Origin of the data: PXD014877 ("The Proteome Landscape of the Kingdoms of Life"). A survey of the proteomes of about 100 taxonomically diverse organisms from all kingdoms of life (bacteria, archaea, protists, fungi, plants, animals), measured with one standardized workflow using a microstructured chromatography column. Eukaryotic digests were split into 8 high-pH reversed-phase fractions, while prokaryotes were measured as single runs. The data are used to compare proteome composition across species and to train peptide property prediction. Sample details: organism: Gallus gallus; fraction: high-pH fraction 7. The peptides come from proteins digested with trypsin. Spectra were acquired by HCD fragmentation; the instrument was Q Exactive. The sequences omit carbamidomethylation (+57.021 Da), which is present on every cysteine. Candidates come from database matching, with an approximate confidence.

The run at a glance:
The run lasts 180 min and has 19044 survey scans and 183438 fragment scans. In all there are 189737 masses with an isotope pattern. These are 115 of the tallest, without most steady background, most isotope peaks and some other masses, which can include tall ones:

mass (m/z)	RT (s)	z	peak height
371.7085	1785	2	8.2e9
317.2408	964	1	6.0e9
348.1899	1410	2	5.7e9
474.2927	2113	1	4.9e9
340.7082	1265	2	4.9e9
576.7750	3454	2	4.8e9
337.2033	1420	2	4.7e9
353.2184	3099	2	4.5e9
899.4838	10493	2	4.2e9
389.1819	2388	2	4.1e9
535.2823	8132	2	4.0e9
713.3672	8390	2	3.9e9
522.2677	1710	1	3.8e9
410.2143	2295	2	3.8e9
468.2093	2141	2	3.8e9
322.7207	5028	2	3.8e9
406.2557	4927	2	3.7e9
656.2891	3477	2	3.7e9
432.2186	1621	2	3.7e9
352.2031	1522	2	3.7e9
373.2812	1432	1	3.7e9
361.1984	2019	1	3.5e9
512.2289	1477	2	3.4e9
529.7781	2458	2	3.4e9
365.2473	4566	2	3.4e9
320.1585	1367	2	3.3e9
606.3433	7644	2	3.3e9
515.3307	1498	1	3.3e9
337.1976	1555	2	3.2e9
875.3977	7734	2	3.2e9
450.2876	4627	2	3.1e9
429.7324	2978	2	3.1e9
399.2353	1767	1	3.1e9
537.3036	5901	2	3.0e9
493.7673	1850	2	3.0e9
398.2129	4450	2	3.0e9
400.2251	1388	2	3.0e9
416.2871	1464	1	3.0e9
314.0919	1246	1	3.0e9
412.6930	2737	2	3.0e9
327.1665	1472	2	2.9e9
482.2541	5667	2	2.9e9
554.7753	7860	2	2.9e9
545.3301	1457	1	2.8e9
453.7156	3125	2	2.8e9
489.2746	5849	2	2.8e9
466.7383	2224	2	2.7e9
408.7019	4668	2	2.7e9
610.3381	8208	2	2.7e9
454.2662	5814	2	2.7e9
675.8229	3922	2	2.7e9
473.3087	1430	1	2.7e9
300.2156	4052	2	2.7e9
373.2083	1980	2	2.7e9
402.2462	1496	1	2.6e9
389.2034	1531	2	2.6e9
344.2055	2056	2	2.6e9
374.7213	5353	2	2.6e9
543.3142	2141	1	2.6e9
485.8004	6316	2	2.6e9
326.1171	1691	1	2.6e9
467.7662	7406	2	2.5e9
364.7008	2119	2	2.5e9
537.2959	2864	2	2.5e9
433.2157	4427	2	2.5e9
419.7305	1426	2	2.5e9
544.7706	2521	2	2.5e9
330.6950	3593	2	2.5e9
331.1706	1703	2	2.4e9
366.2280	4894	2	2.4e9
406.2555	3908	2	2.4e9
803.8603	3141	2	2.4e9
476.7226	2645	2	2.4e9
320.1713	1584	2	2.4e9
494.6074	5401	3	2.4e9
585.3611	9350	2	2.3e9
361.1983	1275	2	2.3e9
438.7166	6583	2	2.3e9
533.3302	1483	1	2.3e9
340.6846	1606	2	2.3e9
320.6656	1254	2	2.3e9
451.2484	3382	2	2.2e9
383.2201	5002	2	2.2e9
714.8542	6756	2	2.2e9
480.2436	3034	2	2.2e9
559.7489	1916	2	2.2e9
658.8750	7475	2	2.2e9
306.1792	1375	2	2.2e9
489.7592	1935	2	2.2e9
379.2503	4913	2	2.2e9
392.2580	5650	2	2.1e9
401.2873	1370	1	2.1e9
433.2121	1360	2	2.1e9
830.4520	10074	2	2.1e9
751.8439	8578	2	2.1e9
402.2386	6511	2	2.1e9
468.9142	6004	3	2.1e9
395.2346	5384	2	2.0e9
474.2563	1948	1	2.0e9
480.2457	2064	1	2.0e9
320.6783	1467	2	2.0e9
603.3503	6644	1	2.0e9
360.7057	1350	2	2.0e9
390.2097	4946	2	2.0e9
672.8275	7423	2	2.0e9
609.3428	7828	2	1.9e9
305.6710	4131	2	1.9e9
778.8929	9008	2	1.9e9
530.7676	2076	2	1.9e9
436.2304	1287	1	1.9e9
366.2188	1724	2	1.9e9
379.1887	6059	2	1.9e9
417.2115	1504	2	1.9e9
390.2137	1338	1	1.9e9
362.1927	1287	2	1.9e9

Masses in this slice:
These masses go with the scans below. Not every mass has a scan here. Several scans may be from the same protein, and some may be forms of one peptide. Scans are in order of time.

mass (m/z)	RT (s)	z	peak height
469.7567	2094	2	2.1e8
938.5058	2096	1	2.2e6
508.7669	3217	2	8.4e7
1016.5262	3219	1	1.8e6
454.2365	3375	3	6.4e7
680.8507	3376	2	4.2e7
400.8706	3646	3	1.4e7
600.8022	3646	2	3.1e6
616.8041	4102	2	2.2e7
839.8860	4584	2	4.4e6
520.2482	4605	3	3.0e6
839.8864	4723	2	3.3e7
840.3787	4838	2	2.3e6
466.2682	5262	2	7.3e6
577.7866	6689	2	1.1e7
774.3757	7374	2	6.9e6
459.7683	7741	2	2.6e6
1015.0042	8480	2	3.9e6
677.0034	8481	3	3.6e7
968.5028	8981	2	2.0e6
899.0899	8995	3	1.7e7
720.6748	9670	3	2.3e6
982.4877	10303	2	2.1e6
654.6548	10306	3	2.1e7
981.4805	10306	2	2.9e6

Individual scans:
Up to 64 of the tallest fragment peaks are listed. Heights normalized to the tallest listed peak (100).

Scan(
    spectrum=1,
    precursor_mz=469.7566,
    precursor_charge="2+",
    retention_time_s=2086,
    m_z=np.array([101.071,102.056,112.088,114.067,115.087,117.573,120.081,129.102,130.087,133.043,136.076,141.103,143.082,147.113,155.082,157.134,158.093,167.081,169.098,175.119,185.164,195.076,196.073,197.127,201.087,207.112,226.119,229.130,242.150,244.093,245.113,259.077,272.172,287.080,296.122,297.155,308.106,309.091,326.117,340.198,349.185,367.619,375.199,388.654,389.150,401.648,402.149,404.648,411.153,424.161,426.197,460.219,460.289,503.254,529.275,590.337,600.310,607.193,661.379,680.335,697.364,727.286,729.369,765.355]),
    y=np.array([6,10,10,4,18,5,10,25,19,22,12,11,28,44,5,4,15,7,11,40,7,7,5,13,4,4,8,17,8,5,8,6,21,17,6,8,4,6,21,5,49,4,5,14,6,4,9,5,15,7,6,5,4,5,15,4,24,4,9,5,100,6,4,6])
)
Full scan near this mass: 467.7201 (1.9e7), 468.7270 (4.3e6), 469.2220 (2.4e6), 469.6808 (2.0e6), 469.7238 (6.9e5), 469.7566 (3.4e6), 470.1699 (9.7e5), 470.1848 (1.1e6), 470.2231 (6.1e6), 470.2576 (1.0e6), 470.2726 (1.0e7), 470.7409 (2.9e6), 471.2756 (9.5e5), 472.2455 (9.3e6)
Suggested sequence: AAVPAQEPR - 99%
Source protein: Coiled-coil-helix-coiled-coil-helix domain containing 10 (CHCHD10, A0A8V1A7B5)
Marked peaks:
imm. Q: 101.07
imm. E: 102.06
imm. R-NH3: 112.09
a2+: 115.09
int PA-CO: 141.10
b2+: 143.08
y1-NH3+: 158.09
int PA: 169.10
y1+: 175.12
int VP: 197.13
b3+: 242.15
y2+: 272.17
int PAQ: 297.16
y6++: 349.19
int PAQE: 426.20
y4+: 529.28
y5+: 600.31
y6-NH3+: 680.34
y6+: 697.36

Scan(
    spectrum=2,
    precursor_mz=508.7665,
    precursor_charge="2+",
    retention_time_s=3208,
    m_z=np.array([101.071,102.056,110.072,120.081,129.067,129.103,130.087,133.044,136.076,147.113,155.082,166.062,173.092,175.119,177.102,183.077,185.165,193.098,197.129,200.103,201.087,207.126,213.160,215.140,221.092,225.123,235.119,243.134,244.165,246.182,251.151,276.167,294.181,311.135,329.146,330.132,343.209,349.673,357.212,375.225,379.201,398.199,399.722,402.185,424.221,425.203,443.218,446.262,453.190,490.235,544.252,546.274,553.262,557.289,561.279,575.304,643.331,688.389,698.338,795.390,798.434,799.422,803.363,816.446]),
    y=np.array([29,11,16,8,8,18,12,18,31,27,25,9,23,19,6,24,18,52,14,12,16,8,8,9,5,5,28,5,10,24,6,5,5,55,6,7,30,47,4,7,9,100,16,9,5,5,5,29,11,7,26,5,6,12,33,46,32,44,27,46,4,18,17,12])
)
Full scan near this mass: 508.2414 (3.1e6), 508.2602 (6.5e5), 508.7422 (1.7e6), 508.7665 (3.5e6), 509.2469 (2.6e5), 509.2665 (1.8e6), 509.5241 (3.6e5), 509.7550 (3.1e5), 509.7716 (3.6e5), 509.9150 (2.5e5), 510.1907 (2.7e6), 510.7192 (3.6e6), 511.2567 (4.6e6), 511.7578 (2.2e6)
Suggested sequence: EAQLEAEVK - 99%
Source protein: Golgi-associated PDZ and coiled-coil motif-containing protein (GOPC, Q9HD26, Homo sapiens)
Marked peaks:
imm. Q: 101.07
a1+: 102.06
y1-H2O+: 129.10
y1-NH3+: 130.09
y1+: 147.11
a2+: 173.09
b2-H2O+: 183.08
b2+: 201.09
y2+: 246.18
b3-H2O+: 311.14
b3+: 329.15
int EAE: 330.13
y3-H2O+: 357.21
y3+: 375.23
y7-H2O++: 399.72
b4-H2O+: 424.22
b4-NH3+: 425.20
int LEAE: 443.22
y4+: 446.26
b5-H2O+: 553.26
y5-H2O+: 557.29
y5+: 575.30
y6+: 688.39
y7-H2O+: 798.43
y7-NH3+: 799.42
y7+: 816.45

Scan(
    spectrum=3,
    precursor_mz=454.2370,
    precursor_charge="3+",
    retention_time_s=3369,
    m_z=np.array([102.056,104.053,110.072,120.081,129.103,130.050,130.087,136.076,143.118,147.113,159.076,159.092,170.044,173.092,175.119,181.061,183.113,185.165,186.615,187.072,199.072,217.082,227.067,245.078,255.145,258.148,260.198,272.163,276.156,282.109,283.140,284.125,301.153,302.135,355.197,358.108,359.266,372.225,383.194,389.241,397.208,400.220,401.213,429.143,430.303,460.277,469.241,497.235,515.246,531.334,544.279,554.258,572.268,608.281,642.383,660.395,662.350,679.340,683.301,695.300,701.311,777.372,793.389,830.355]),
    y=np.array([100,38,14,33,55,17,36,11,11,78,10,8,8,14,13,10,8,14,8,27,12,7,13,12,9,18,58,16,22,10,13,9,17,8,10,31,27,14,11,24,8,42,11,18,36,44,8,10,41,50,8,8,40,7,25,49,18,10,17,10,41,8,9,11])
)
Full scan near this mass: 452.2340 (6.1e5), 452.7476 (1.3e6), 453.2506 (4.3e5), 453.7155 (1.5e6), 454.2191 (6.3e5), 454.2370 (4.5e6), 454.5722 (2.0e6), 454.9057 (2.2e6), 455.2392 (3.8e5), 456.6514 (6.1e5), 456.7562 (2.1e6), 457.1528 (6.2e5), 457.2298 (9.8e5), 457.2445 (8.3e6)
Suggested sequence: KGDVDGEETAVLK - 99%
Source protein: tRNA-dihydrouridine(16/17) synthase [NAD(P)(+)]-like (DUS1L, A0A8V1AID9)
Marked peaks:
imm. E: 102.06
y1-H2O+: 129.10
y1-NH3+: 130.09
y1+: 147.11
int GE-CO: 159.08
int TA: 173.09
int GE: 187.07
y2+: 260.20
int TAV: 272.16
b3-H2O+: 283.14
b3-NH3+: 284.13
b3+: 301.15
int ETA: 302.14
y3+: 359.27
a4+: 372.23
b4-NH3+: 383.19
b4+: 400.22
y4+: 430.30
b5-H2O+: 497.24
b5+: 515.25
b6-H2O+: 554.26
b6+: 572.27
y6-H2O+: 642.38
y6+: 660.40
b7-H2O+: 683.30
b7+: 701.31
b8+: 830.36

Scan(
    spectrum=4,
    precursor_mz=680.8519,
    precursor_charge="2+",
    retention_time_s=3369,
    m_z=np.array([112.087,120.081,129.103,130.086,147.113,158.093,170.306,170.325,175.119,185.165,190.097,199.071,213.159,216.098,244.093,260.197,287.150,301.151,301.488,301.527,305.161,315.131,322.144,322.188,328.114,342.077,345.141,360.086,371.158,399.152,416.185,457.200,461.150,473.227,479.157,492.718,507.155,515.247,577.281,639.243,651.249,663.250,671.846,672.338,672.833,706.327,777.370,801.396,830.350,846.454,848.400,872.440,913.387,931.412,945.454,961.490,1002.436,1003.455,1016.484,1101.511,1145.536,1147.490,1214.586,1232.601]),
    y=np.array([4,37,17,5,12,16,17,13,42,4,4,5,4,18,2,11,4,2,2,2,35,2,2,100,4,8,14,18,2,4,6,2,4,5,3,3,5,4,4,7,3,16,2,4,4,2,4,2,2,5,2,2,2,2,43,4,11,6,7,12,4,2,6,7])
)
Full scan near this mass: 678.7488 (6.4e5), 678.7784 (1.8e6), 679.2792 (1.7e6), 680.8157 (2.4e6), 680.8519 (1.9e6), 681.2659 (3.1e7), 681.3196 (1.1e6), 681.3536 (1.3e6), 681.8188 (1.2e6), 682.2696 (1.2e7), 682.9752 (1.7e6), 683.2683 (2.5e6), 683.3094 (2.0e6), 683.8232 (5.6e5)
Same neutral mass as scan 3, at another charge and at about the same time. Recurring here: that scan's b3+, b5+, b8+, y1+ and y2+.
Suggested sequence: KGDVDGEETAVLK - 99%
Source protein: tRNA-dihydrouridine(16/17) synthase [NAD(P)(+)]-like (DUS1L, A0A8V1AID9)
Marked peaks:
y1-H2O+: 129.10
y1-NH3+: 130.09
y1+: 147.11
y2+: 260.20
b3+: 301.15
y6-NH3++: 322.19
b9-H2O++: 457.20
b10-H2O++: 492.72
b5+: 515.25
parent-H2O++: 671.85
parent-NH3++: 672.34
parent-NH3++ M+1: 672.83
b8+: 830.35
y8+: 846.45
b9-H2O+: 913.39
b9+: 931.41
y9+: 961.49
b10+: 1002.44
b11+: 1101.51
b12+: 1214.59
y12+: 1232.60

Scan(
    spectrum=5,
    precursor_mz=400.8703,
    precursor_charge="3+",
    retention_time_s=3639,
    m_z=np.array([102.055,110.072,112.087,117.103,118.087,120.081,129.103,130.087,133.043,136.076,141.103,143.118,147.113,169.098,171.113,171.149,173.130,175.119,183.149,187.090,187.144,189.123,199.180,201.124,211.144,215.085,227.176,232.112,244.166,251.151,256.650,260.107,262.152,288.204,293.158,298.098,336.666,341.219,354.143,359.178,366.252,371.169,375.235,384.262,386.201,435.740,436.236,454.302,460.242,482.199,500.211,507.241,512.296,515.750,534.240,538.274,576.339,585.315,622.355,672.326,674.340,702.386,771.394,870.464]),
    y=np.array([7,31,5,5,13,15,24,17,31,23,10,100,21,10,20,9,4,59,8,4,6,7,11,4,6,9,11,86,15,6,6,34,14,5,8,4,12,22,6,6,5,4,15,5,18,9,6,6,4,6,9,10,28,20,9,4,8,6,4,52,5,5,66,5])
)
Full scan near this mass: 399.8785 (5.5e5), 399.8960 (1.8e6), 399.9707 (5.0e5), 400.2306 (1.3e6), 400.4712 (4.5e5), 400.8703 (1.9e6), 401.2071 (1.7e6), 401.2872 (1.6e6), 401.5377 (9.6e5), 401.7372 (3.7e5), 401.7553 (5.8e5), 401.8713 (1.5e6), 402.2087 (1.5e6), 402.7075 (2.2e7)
Suggested sequence: AVCVVCHLSR - 99%
Source protein: Tripartite motif protein 7 (TRIM7.2, A5HUJ4)
Marked peaks:
imm. H: 110.07
imm. R-NH3: 112.09
imm. C(cam): 133.04
a2+: 143.12
b2+: 171.11
int LS-CO: 173.13
y1+: 175.12
int LS: 201.12
int VC-CO: 232.11
int HL: 251.15
y4++: 256.65
int VC: 260.11
y2+: 262.15
int CH: 298.10
y5++: 336.67
int VCV: 359.18
y3+: 375.24
y6++: 386.20
y7++: 435.74
y8-NH3++: 507.24
y4+: 512.30
y8++: 515.75
y5+: 672.33
y6+: 771.39
y7+: 870.46

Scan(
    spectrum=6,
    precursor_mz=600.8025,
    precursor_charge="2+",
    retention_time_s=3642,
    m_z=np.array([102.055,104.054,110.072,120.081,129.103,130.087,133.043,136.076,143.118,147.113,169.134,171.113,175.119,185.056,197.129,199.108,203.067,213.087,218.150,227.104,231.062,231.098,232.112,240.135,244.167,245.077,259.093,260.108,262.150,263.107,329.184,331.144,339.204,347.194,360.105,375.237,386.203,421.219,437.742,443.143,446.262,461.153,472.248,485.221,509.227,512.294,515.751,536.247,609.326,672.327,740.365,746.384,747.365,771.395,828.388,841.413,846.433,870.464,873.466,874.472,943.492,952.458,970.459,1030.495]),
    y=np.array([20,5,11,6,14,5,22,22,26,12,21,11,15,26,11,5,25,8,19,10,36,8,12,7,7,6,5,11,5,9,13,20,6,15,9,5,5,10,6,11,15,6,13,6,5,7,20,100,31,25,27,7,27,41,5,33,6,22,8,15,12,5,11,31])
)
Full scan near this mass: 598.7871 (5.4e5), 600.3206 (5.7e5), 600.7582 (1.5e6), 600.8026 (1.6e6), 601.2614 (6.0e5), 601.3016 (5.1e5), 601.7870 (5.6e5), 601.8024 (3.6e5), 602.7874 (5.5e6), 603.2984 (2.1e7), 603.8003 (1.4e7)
Same neutral mass as scan 5, at another charge and at about the same time. Recurring here: scan 5's y2+, y3+, y4+, y5+, y6+, y6++, y7+ and y8++.
Suggested sequence: AVCVVCHLSR - 99%
Source protein: Tripartite motif protein 7 (TRIM7.2, A5HUJ4)
Marked peaks:
imm. H: 110.07
imm. C(cam): 133.04
a2+: 143.12
b2+: 171.11
y1+: 175.12
y2+: 262.15
b3+: 331.14
y3+: 375.24
y6++: 386.20
y4+: 512.29
y8++: 515.75
y5+: 672.33
y6+: 771.40
y7+: 870.46
y8+: 1030.50
Probably mixed in: DDETMYVEAK [z=2] - y1+ 147.11, y2+ 218.15, b2+ 231.06, y3+ 347.19, b3+ 360.11, y4+ 446.26, b4+ 461.15, y5+ 609.33, y6+ 740.37, y7+ 841.41, y8+ 970.46

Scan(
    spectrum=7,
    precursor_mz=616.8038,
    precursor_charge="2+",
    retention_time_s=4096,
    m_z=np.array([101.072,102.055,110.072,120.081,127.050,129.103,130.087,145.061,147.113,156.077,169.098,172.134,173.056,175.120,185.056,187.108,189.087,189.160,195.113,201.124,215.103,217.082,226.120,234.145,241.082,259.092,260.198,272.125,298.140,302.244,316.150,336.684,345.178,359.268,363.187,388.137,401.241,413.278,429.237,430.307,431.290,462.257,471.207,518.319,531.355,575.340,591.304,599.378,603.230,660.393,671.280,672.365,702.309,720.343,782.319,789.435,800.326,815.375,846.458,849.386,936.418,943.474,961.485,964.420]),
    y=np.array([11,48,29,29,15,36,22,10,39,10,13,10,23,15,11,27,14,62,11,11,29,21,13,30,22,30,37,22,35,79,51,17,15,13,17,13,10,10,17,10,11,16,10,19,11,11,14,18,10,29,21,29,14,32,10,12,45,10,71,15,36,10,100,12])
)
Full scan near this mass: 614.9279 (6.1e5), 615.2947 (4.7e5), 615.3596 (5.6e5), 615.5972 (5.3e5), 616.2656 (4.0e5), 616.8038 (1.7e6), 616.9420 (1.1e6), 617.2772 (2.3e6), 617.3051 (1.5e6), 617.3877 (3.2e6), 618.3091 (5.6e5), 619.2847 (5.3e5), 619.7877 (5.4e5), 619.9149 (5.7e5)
Against scan 3, this peptide measures about 128.10 Da lighter. The peaks in common include scan 3's y1+, y2+, y3+, y4+ and y6+. Shifted by that mass: scan 3's b3+ to 173.06 (b2+ here), b4+ to 272.13 (b3+ here).
Suggested sequence: GDVDGEETAVLK - 99%
Source protein: tRNA-dihydrouridine(16/17) synthase [NAD(P)(+)]-like (DUS1L, A0A8V1AID9)
Marked peaks:
imm. E: 102.06
y1-H2O+: 129.10
y1-NH3+: 130.09
a2+: 145.06
y1+: 147.11
b2+: 173.06
y2+: 260.20
b3+: 272.13
y3+: 359.27
y4-NH3+: 413.28
y4+: 430.31
y5+: 531.36
y6+: 660.39
y7+: 789.44
y8+: 846.46
y9-H2O+: 943.47
y9+: 961.49
Probably mixed in: TMHTAEELSEEEVESK [z=3] - y2+ 234.15, y3+ 363.19, y4+ 462.26, y5+ 591.30, b6+ 671.28, y6+ 720.34, b7+ 800.33, y7+ 849.39, y8+ 936.42

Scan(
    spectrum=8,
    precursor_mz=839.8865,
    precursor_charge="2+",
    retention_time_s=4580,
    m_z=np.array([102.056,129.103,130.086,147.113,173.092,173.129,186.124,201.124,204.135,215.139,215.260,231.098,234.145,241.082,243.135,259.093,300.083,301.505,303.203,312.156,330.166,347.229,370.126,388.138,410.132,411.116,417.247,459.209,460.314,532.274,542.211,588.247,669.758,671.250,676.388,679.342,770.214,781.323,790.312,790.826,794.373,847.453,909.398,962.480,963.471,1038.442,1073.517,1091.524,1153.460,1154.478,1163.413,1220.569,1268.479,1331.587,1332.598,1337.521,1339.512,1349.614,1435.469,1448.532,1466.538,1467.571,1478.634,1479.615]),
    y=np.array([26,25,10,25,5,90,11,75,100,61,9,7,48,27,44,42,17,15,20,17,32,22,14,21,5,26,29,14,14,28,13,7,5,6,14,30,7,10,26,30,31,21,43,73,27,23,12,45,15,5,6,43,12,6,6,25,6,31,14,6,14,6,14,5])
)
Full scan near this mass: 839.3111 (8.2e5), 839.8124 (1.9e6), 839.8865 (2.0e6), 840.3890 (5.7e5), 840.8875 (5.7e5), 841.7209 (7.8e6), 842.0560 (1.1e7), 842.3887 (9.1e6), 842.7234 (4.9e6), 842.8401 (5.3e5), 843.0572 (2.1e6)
Suggested sequence: SLEEEEDGNSELLSK - 99%
Source protein: tRNA-dihydrouridine(16/17) synthase [NAD(P)(+)]-like (DUS1L, A0A8V1AID9)
Marked peaks:
imm. E: 102.06
y1-H2O+: 129.10
y1-NH3+: 130.09
y1+: 147.11
a2+: 173.13
b2+: 201.12
int LE-CO: 215.14
int EE-CO: 231.10
y2+: 234.15
int EE-H2O: 241.08
int LE: 243.14
int EE: 259.09
b3-H2O+: 312.16
b3+: 330.17
y3+: 347.23
int EEE-H2O: 370.13
int EEE: 388.14
b4+: 459.21
y4+: 460.31
b5+: 588.25
y6+: 676.39
y8+: 847.45
y9+: 962.48
y10-H2O+: 1073.52
y10+: 1091.52
y11+: 1220.57
y12-H2O+: 1331.59
y12-H2O+ M+1: 1332.60
y12+: 1349.61

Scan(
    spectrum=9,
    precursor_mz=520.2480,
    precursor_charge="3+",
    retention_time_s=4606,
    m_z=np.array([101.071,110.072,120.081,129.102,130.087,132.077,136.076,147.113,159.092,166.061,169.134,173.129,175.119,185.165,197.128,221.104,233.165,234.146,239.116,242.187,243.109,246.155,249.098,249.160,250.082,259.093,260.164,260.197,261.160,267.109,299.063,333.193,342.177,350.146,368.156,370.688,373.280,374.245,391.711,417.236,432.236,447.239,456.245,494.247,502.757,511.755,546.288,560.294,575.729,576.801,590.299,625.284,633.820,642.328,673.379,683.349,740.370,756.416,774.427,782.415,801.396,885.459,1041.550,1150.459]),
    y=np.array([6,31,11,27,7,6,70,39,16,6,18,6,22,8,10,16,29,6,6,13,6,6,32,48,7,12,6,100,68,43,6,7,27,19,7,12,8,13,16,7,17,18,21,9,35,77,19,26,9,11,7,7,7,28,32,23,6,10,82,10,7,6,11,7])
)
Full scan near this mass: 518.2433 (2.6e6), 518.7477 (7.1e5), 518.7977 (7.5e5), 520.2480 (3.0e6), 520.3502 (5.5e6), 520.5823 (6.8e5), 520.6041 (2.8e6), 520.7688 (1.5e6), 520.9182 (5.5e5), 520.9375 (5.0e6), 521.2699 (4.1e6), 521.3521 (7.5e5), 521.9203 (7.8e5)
Suggested sequence: not identified

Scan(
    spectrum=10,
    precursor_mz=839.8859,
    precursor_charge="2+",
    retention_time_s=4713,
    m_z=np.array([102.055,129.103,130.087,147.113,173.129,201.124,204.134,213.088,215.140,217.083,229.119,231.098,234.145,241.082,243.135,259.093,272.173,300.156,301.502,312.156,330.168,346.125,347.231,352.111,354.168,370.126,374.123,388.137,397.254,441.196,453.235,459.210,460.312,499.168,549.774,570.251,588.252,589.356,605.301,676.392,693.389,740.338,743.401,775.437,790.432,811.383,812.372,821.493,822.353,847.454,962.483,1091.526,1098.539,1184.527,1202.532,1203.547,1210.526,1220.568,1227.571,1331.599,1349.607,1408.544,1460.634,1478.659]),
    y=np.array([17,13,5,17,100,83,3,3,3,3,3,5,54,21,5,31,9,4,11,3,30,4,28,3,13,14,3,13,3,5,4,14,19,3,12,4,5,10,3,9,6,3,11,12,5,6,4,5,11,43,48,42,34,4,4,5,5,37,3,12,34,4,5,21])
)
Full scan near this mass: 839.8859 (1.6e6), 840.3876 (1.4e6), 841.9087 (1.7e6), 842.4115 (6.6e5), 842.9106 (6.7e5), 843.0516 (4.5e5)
The same precursor as scan 8, but 2 min later. Recurring here: that scan's y3+, y4+, y6+, y8+, y9+, y10+, y11+ and y12+.
Suggested sequence: SLEEEEDGNSELLSK - 99%
Source protein: tRNA-dihydrouridine(16/17) synthase [NAD(P)(+)]-like (DUS1L, A0A8V1AID9)
Marked peaks:
imm. E: 102.06
y1-H2O+: 129.10
y1-NH3+: 130.09
y1+: 147.11
a2+: 173.13
b2+: 201.12
int LE-CO: 215.14
int SE: 217.08
int EE-CO: 231.10
y2+: 234.15
int EE-H2O: 241.08
int LE: 243.14
int EE: 259.09
b3-H2O+: 312.16
b3+: 330.17
y3+: 347.23
int EEE-H2O: 370.13
int EED: 374.12
int EEE: 388.14
b4-H2O+: 441.20
b4+: 459.21
y4+: 460.31
b5+: 588.25
y5+: 589.36
y6+: 676.39
y7+: 790.43
y8+: 847.45
y9+: 962.48
y10+: 1091.53
y11-NH3+: 1203.55
y11+: 1220.57
y12-H2O+: 1331.60
y12+: 1349.61
y13-H2O+: 1460.63
y13+: 1478.66

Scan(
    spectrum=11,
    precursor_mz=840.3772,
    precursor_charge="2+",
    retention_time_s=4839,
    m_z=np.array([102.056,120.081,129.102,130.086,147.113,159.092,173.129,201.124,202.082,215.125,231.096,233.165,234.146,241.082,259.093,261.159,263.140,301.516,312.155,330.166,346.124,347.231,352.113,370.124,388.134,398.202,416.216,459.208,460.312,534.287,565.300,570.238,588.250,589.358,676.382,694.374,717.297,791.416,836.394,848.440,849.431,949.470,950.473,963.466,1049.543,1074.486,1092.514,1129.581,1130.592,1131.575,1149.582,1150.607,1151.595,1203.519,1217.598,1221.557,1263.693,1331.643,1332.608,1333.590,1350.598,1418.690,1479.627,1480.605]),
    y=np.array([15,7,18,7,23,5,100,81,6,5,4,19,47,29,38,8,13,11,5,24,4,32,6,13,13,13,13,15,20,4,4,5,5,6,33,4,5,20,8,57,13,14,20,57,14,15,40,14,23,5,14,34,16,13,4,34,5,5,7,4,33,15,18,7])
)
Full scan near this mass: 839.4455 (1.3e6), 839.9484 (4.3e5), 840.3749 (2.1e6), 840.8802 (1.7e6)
Compared with scan 8, the neutral mass is about 0.98 Da heavier. Recurring here: scan 8's b3+, b4+, b5+, y1+, y2+, y3+, y4+ and y6+. Moved by the same mass: that scan's y8+ to 848.44, y9+ to 963.47, y10+ to 1092.51, y11+ to 1221.56, y12+ to 1350.60.
Suggested sequence: SLEEEEDGN[+0.9840]SELLSK - 99%
Source protein: tRNA-dihydrouridine(16/17) synthase [NAD(P)(+)]-like (DUS1L, A0A8V1AID9)
Marked peaks:
imm. E: 102.06
y1-H2O+: 129.10
y1-NH3+: 130.09
y1+: 147.11
a2+: 173.13
b2+: 201.12
int EE-CO: 231.10
y2+: 234.15
int EE-H2O: 241.08
int EE: 259.09
b3-H2O+: 312.16
b3+: 330.17
y3+: 347.23
int EEE-H2O: 370.12
int EEE: 388.13
y8-NH3++: 416.22
b4+: 459.21
y4+: 460.31
b5-H2O+: 570.24
b5+: 588.25
y5+: 589.36
y6+: 676.38
b6+: 717.30
y7+: 791.42
y8+: 848.44
y9+: 963.47
y10-H2O+: 1074.49
y10+: 1092.51
y11-H2O+: 1203.52
y11+: 1221.56
y12-NH3+: 1333.59
y12+: 1350.60
y13+: 1479.63

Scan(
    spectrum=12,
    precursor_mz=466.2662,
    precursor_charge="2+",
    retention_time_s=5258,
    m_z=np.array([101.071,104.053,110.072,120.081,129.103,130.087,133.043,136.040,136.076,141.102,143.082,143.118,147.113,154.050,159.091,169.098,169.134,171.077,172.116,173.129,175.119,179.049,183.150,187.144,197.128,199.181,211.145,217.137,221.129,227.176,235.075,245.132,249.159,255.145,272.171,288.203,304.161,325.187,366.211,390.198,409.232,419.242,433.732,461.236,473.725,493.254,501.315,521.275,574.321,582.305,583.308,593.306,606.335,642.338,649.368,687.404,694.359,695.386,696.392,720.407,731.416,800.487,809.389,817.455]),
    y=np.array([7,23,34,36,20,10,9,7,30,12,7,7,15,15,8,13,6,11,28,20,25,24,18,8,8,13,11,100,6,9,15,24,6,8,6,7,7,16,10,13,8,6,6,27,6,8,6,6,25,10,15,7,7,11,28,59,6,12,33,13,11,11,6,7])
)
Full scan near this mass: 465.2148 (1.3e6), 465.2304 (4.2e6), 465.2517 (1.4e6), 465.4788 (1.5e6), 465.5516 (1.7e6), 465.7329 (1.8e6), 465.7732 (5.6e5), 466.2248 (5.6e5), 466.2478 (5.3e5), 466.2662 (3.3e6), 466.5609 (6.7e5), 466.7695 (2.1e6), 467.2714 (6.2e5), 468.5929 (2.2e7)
Suggested sequence: MILLANEK - 95%; LMLLAGEGK - 5%
The fragments do not clearly separate these candidates.
Source protein: tRNA-dihydrouridine(16/17) synthase [NAD(P)(+)]-like (DUS1L, A0A8V1AID9)
Marked peaks, assuming the first:
imm. M: 104.05
y1-H2O+: 129.10
y1-NH3+: 130.09
y1+: 147.11
a2+: 217.14
b2+: 245.13
y3+: 390.20
y4+: 461.24
y5+: 574.32
y6+: 687.40
y7+: 800.49

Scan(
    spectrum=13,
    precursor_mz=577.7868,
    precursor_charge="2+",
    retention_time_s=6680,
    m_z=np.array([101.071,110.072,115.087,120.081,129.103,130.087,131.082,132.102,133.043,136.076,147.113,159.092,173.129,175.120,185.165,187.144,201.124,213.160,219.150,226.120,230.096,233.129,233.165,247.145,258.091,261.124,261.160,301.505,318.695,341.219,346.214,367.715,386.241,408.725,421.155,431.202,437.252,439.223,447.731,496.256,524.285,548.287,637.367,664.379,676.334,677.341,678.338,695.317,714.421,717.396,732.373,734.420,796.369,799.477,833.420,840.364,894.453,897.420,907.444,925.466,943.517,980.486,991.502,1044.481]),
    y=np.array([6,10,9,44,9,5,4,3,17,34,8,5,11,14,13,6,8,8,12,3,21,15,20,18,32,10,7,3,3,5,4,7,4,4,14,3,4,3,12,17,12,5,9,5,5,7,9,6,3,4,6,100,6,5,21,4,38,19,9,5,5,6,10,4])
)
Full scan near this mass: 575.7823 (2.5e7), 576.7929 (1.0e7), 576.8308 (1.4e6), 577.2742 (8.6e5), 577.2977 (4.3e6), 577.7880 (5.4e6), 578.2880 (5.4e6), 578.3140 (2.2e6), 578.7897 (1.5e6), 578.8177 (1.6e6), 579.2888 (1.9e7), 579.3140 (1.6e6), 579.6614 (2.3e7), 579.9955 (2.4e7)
Suggested sequence: YPCPLSYVR - 99%
Source protein: tRNA-dihydrouridine(16/17) synthase [NAD(P)(+)]-like (DUS1L, A0A8V1AID9)
Marked peaks:
imm. C(cam): 133.04
imm. Y: 136.08
int LS-CO: 173.13
y1+: 175.12
int LS: 201.12
int PC-CO: 230.10
a2+: 233.13
int PC: 258.09
b2+: 261.12
y6++: 367.72
b3+: 421.16
y3+: 437.25
y7-NH3++: 439.22
y7++: 447.73
y8++: 496.26
y4+: 524.29
y5+: 637.37
y6-NH3+: 717.40
y6+: 734.42
y7+: 894.45
y8+: 991.50

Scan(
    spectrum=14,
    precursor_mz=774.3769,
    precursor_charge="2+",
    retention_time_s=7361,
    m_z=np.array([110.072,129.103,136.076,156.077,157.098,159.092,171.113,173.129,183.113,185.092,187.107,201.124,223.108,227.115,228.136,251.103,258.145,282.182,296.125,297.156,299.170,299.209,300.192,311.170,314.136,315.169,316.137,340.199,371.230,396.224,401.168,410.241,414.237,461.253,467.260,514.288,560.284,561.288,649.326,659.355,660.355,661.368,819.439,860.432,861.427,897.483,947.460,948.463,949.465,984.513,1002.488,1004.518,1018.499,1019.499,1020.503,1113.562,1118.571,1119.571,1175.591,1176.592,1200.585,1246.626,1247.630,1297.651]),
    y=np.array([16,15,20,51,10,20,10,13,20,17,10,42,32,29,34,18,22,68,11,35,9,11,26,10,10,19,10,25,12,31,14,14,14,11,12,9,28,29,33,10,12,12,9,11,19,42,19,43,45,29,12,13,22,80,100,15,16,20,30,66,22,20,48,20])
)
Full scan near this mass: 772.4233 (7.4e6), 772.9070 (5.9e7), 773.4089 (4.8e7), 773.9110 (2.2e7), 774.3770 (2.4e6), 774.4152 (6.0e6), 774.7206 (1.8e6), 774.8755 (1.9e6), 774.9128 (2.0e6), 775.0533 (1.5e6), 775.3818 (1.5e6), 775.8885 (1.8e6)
Suggested sequence: SYPSESPLTYTFR - 75%
Source protein: Laminin subunit gamma 1 (LAMC1, A0A8V0YHZ7), if the peptide is right
Marked peaks:
imm. Y: 136.08
a2+: 223.11
b2+: 251.10
y11++: 649.33
y7+: 897.48
y8+: 984.51
y9+: 1113.56
y10+: 1200.59
y11+: 1297.65

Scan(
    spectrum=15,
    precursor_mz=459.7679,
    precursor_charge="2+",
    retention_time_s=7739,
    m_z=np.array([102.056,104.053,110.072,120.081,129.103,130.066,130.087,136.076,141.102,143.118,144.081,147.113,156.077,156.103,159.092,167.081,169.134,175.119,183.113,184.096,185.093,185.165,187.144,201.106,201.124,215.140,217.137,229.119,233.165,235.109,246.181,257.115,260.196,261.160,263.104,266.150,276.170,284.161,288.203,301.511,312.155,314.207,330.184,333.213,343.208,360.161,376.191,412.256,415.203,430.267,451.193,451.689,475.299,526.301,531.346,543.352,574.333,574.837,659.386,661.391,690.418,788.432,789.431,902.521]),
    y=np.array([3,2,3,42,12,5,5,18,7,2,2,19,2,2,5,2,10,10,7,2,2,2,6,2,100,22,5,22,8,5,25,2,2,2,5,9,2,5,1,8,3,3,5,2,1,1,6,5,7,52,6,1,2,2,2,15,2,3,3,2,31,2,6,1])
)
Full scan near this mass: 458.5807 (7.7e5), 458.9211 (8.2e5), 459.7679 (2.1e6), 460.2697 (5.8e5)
Suggested sequence: DLFLPSVK - 95%
Source protein: Glutathione hydrolase (GGT2, A0A8V1A0P1)
Marked peaks:
imm. F: 120.08
y1-H2O+: 129.10
y1-NH3+: 130.09
y1+: 147.11
int PS-H2O: 167.08
int PS: 185.09
a2+: 201.12
b2+: 229.12
int LF-CO: 233.17
y2+: 246.18
int LF: 261.16
int PSV-H2O: 266.15
int PSV: 284.16
y3+: 333.21
b3+: 376.19
y4-H2O+: 412.26
y4+: 430.27
y5+: 543.35
y6+: 690.42

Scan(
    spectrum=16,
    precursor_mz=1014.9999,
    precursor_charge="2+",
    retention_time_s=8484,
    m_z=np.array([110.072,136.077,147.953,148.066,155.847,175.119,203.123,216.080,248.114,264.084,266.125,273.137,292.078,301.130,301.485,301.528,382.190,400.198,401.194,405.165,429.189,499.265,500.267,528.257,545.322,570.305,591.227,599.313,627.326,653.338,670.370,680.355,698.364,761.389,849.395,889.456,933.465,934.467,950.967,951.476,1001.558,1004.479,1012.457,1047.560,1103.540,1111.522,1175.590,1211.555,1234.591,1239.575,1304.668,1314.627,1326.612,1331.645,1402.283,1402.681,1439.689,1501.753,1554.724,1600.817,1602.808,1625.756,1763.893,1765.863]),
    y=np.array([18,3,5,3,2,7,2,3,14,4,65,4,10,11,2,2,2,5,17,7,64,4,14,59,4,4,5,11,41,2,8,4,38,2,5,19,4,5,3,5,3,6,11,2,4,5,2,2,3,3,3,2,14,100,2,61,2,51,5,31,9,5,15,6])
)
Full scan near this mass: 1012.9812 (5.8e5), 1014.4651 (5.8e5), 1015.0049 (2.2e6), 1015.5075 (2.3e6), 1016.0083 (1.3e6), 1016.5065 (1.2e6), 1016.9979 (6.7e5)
Suggested sequence: GAHYVVAPMVDQSELAWR - 99%
Source protein: tRNA-dihydrouridine(16/17) synthase [NAD(P)(+)]-like (DUS1L, A0A8V1AID9)
Marked peaks:
imm. H: 110.07
imm. Y: 136.08
y1+: 175.12
b3-H2O+: 248.11
b3+: 266.13
int HY-CO: 273.14
int HY: 301.13
int HYV: 400.20
a4+: 401.19
b4+: 429.19
int HYVV: 499.27
b5+: 528.26
y4+: 545.32
b6+: 627.33
a7+: 670.37
b7-H2O+: 680.36
b7+: 698.36
y6+: 761.39
y7+: 889.46
y16++: 950.97
y16++ M+1: 951.48
y8+: 1004.48
y9+: 1103.54
y10+: 1234.59
y11-NH3+: 1314.63
y11+: 1331.65
y12+: 1402.68
y13+: 1501.75
y14+: 1600.82
y15+: 1763.89

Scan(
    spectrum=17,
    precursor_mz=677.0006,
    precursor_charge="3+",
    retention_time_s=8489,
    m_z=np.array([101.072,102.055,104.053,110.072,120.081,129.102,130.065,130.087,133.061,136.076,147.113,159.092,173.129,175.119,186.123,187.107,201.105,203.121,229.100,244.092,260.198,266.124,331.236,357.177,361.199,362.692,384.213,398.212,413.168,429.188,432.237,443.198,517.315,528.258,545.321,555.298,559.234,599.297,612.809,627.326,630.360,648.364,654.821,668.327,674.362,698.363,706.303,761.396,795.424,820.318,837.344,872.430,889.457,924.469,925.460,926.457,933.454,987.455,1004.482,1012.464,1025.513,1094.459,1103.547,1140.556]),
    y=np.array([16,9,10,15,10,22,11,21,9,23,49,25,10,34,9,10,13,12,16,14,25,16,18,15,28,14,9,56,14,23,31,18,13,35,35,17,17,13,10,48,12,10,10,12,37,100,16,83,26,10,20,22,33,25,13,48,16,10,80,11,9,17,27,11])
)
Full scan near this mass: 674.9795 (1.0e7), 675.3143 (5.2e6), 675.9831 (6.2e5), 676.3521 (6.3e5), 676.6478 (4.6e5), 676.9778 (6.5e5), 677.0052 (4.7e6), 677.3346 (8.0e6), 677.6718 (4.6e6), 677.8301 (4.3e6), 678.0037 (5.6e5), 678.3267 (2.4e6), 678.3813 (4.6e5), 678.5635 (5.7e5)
Same neutral mass as scan 16, in a different charge state and at about the same time. Recurring here: scan 16's b6+, b7+, y1+, y4+, y6+, y7+, y8+ and y9+.
Suggested sequence: GAHYVVAPMVDQSELAWR - 99%
Source protein: tRNA-dihydrouridine(16/17) synthase [NAD(P)(+)]-like (DUS1L, A0A8V1AID9)
Marked peaks:
a2+: 101.07
imm. E: 102.06
imm. M: 104.05
imm. H: 110.07
imm. Y: 136.08
imm. W: 159.09
y1+: 175.12
int PM-CO: 201.11
int PM: 229.10
int DQ: 244.09
b3+: 266.12
y2+: 361.20
b8++: 398.21
b4+: 429.19
y3+: 432.24
int PMVD: 443.20
b5+: 528.26
y4+: 545.32
b6+: 627.33
y5+: 674.36
b7+: 698.36
y6+: 761.40
b8+: 795.42
y7-NH3+: 872.43
y7+: 889.46
b9+: 926.46
y8-NH3+: 987.46
y8+: 1004.48
y9+: 1103.55
b11+: 1140.56

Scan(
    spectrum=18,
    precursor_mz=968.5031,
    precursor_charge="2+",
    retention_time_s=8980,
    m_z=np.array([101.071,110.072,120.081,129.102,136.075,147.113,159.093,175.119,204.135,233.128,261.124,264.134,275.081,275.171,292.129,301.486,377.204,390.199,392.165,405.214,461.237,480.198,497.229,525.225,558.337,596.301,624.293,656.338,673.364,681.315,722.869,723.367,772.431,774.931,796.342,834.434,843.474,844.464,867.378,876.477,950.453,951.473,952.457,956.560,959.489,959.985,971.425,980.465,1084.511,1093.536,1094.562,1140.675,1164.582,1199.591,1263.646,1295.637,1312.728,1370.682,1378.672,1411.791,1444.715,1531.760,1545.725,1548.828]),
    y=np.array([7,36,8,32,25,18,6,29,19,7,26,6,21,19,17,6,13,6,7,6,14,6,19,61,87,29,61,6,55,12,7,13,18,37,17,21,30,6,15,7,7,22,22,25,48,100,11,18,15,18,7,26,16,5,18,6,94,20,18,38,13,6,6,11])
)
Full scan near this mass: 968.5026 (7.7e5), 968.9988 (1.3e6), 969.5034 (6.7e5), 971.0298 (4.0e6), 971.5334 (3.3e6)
Suggested sequence: CGGLHVGDAILAVN[+0.9840]GVNLR - 99%
Source protein: Golgi-associated PDZ and coiled-coil motif-containing protein (GOPC, Q9HD26, Homo sapiens)
Marked peaks:
imm. H: 110.07
y1+: 175.12
b3+: 275.08
a5+: 497.23
b5+: 525.23
y5+: 558.34
a6+: 596.30
b6+: 624.29
y6-NH3+: 656.34
y6+: 673.36
b7+: 681.32
y7+: 772.43
y15++: 774.93
b8+: 796.34
y8+: 843.47
b9+: 867.38
y9+: 956.56
parent-NH3++: 959.99
b10+: 980.47
b11+: 1093.54
y11+: 1140.68
b12+: 1164.58
b13+: 1263.65
y13+: 1312.73
b14+: 1378.67
y14+: 1411.79

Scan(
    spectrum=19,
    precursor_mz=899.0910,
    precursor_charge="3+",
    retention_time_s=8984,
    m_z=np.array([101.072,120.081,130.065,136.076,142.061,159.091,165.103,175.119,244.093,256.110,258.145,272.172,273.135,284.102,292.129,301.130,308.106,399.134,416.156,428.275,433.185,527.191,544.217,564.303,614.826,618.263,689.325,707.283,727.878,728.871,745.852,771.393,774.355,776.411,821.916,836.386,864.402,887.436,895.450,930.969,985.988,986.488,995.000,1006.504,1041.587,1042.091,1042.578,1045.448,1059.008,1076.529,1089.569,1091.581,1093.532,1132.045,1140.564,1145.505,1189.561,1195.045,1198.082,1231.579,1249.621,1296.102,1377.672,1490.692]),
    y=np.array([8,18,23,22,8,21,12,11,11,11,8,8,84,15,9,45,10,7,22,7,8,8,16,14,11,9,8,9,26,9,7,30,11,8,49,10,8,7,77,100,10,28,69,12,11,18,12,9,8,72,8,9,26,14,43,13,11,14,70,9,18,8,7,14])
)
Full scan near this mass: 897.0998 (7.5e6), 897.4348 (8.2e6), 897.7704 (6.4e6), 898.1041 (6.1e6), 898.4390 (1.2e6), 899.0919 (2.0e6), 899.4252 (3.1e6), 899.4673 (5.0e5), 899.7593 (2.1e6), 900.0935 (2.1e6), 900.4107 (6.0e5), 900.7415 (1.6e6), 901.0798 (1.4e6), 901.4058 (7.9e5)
Suggested sequence: NWDQYQAFTSPETPLSLCERPR - 99%
Source protein: Tripartite motif protein 7 (TRIM7.2, A5HUJ4)
Marked peaks:
imm. Q: 101.07
imm. F: 120.08
imm. Y: 136.08
imm. W: 159.09
y1+: 175.12
int DQ: 244.09
y2+: 272.17
a2+: 273.14
b2-NH3+: 284.10
int QY: 292.13
b2+: 301.13
b3-NH3+: 399.13
b3+: 416.16
y3+: 428.28
b4-NH3+: 527.19
b4+: 544.22
y9++: 564.30
y10++: 614.83
b5+: 707.28
y12++: 727.88
y13++: 771.39
y14++: 821.92
y15++: 895.45
y16++: 930.97
y17-H2O++: 985.99
y17-NH3++: 986.49
y17++: 995.00
y18++: 1076.53
y19-NH3++: 1132.05
y19++: 1140.56
y20-NH3++: 1189.56
y20++: 1198.08

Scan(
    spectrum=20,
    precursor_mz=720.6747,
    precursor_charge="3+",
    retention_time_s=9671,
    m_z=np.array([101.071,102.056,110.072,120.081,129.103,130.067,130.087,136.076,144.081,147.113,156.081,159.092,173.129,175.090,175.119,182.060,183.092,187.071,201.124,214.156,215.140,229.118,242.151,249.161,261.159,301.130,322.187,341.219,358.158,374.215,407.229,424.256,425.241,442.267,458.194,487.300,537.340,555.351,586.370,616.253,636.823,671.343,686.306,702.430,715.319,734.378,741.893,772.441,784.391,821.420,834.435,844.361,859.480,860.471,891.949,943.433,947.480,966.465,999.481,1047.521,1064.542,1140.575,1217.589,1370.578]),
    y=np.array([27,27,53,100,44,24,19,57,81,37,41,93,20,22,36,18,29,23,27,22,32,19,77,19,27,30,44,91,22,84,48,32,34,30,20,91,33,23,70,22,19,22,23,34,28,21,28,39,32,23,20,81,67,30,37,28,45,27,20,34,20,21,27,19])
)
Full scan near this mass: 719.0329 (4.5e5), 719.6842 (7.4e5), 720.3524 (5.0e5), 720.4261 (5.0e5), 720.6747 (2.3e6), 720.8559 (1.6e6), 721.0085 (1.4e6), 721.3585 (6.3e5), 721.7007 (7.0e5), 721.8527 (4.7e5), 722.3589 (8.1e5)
Suggested sequence: HYWEVEVGDGESWVLGAAR - 99%
Source protein: Tripartite motif protein 7 (TRIM7.2, A5HUJ4)
Marked peaks:
imm. E: 102.06
imm. H: 110.07
imm. Y: 136.08
imm. W: 159.09
y1+: 175.12
int LGA: 242.15
b2+: 301.13
int VLGA: 341.22
y4+: 374.22
y5+: 487.30
y6+: 586.37
b4+: 616.25
b5+: 715.32
y7+: 772.44
b6+: 844.36
y8+: 859.48
b7+: 943.43
y12+: 1217.59
b12-H2O+: 1370.58

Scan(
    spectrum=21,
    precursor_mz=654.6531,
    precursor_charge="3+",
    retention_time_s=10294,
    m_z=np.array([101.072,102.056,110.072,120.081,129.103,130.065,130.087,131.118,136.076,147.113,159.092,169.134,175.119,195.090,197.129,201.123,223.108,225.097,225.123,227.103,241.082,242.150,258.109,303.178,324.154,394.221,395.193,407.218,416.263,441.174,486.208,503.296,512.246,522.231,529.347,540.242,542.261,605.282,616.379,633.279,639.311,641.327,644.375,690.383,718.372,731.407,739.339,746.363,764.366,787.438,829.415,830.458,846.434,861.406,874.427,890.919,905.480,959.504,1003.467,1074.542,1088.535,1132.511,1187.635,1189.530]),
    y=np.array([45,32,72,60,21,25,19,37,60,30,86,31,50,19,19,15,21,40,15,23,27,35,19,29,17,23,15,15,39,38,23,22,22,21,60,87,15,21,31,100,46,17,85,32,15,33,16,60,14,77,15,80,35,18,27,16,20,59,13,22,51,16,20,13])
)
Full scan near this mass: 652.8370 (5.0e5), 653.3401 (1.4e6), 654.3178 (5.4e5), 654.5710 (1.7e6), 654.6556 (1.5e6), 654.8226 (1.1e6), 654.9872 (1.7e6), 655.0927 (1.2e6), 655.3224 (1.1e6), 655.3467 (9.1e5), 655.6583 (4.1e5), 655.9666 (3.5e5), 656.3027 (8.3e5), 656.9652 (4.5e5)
Suggested sequence: GHYGAFLQEEWDLLQR - 99%
Source protein: tRNA-dihydrouridine(16/17) synthase [NAD(P)(+)]-like (DUS1L, A0A8V1AID9)
Marked peaks:
imm. Q: 101.07
imm. E: 102.06
imm. H: 110.07
imm. F: 120.08
imm. Y: 136.08
imm. W: 159.09
y1+: 175.12
b2+: 195.09
int LQ: 242.15
int QE: 258.11
y2+: 303.18
y6-NH3++: 407.22
y3+: 416.26
b5+: 486.21
y4+: 529.35
a6+: 605.28
b6+: 633.28
y5+: 644.38
a7+: 718.37
b7+: 746.36
y6+: 830.46
a8+: 846.43
b8+: 874.43
y7+: 959.50
b9+: 1003.47
y8+: 1088.54
b10+: 1132.51

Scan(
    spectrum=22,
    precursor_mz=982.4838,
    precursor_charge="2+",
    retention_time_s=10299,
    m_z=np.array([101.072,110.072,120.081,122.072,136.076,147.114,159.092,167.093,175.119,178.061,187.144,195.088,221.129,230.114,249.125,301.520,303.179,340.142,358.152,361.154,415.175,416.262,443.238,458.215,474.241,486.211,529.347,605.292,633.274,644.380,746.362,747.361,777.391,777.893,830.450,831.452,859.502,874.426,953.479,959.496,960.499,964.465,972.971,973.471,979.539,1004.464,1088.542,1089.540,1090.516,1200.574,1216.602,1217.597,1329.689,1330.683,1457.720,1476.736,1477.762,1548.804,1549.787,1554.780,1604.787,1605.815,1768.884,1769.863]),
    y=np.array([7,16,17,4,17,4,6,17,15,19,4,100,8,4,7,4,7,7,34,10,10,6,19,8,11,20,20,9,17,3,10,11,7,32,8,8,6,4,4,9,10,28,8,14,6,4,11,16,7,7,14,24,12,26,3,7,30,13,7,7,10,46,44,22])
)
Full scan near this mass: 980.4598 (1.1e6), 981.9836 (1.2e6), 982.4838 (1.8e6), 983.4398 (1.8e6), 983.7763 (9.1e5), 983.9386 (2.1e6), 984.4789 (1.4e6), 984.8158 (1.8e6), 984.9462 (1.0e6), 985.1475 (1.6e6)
Suggested sequence: GHYGAFLQEEWDLLQR picked at isotope +2 - 99%
Source protein: tRNA-dihydrouridine(16/17) synthase [NAD(P)(+)]-like (DUS1L, A0A8V1AID9)
Marked peaks:
imm. Q: 101.07
imm. H: 110.07
imm. F: 120.08
imm. Y: 136.08
imm. W: 159.09
a2+: 167.09
y1+: 175.12
b2+: 195.09
y2+: 303.18
b3-H2O+: 340.14
b3+: 358.15
b4+: 415.18
y3+: 416.26
a5+: 458.22
b5+: 486.21
y4+: 529.35
b6+: 633.27
y5+: 644.38
b7+: 746.36
b7+ M+1: 747.36
y6+: 830.45
y6+ M+1: 831.45
b8+: 874.43
y7+: 959.50
y7+ M+1: 960.50
parent-NH3++: 972.97
parent-NH3++ M+1: 973.47
y8+: 1088.54
y8+ M+1: 1089.54
y9+: 1216.60
y9+ M+1: 1217.60
y10+: 1329.69
y10+ M+1: 1330.68
y11+: 1476.74
y13+: 1604.79

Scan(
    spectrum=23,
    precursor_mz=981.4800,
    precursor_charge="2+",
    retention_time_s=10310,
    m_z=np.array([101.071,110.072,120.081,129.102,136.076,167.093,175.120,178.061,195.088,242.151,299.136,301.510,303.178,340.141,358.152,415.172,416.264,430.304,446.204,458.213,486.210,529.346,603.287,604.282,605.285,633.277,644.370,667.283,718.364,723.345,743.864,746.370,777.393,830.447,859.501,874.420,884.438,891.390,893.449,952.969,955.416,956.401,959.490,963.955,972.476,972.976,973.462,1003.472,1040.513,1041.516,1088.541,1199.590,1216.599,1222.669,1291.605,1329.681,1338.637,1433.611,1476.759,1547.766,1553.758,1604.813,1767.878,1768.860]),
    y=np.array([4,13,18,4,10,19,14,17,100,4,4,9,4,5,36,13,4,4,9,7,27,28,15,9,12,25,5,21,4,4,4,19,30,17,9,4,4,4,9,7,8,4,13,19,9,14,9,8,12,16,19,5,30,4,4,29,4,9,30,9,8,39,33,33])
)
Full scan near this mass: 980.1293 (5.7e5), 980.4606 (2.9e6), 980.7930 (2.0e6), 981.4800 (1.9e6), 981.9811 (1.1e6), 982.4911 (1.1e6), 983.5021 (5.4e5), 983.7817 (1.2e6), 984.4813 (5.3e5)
The same neutral mass as scan 21, at another charge and at about the same time. The peaks in common include that scan's y1+, y2+, y3+, y4+, y5+, y6+, y7+ and y8+.
Suggested sequence: GHYGAFLQEEWDLLQR - 99%
Source protein: tRNA-dihydrouridine(16/17) synthase [NAD(P)(+)]-like (DUS1L, A0A8V1AID9)
Marked peaks:
imm. Q: 101.07
imm. H: 110.07
imm. F: 120.08
imm. Y: 136.08
a2+: 167.09
y1+: 175.12
b2+: 195.09
int LQ: 242.15
y2+: 303.18
b3-H2O+: 340.14
b3+: 358.15
b4+: 415.17
y3+: 416.26
a5+: 458.21
b5+: 486.21
y4+: 529.35
a6+: 605.29
b6+: 633.28
y5+: 644.37
a7+: 718.36
b7+: 746.37
y6+: 830.45
b8+: 874.42
y14++: 884.44
y15++: 952.97
y7+: 959.49
parent-H2O++: 972.48
parent-NH3++: 972.98
b9+: 1003.47
y8+: 1088.54
y9+: 1216.60
y10+: 1329.68
b12+: 1433.61
y11+: 1476.76
y12+: 1547.77
y13+: 1604.81
y14+: 1767.88

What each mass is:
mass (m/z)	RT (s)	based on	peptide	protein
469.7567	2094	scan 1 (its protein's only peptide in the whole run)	AAVPAQEPR	CHCHD10 (rests on one peptide)
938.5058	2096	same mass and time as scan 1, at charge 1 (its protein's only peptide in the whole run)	AAVPAQEPR	CHCHD10 (rests on one peptide)
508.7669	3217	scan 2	EAQLEAEVK	GOPC
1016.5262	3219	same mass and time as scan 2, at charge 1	EAQLEAEVK	GOPC
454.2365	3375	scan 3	KGDVDGEETAVLK	DUS1L
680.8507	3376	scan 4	KGDVDGEETAVLK	DUS1L
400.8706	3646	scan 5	AVCVVCHLSR	TRIM7.2
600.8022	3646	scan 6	AVCVVCHLSR	TRIM7.2
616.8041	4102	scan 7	GDVDGEETAVLK	DUS1L
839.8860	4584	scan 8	SLEEEEDGNSELLSK	DUS1L
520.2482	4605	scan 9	unlabelled	-
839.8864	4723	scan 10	SLEEEEDGNSELLSK	DUS1L
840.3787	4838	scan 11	SLEEEEDGN[+0.9840]SELLSK	DUS1L
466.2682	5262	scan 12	MILLANEK	DUS1L
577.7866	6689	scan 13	YPCPLSYVR	DUS1L
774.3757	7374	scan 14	SYPSESPLTYTFR (uncertain)	LAMC1, if the peptide is right
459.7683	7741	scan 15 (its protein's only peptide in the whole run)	DLFLPSVK	GGT2 (rests on one peptide)
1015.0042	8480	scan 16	GAHYVVAPMVDQSELAWR	DUS1L
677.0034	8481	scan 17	GAHYVVAPMVDQSELAWR	DUS1L
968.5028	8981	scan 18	CGGLHVGDAILAVN[+0.9840]GVNLR	GOPC
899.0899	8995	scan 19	NWDQYQAFTSPETPLSLCERPR	TRIM7.2
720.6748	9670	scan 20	HYWEVEVGDGESWVLGAAR	TRIM7.2
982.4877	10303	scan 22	GHYGAFLQEEWDLLQR picked at isotope +2	DUS1L
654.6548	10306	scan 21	GHYGAFLQEEWDLLQR	DUS1L
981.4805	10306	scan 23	GHYGAFLQEEWDLLQR	DUS1L

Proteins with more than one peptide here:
- Scans 2 and 18: 2 peptides of Golgi-associated PDZ and coiled-coil motif-containing protein (GOPC, Q9HD26, Homo sapiens). These scans cover residues 172-180 and 327-345 of its 462 residues.
- Scans 3, 4, 7, 8, 10, 11, 12, 13, 16, 17, 21, 22 and 23: 7 peptides of tRNA-dihydrouridine(16/17) synthase [NAD(P)(+)]-like (DUS1L, A0A8V1AID9). These scans cover residues 16-33, 116-139, 268-276, 370-384 and 472-484 of its 491 residues.
- Scans 5, 6, 19 and 20: 3 peptides of Tripartite motif protein 7 (TRIM7.2, A5HUJ4). These scans cover residues 144-153, 386-404 and 432-453 of its 505 residues.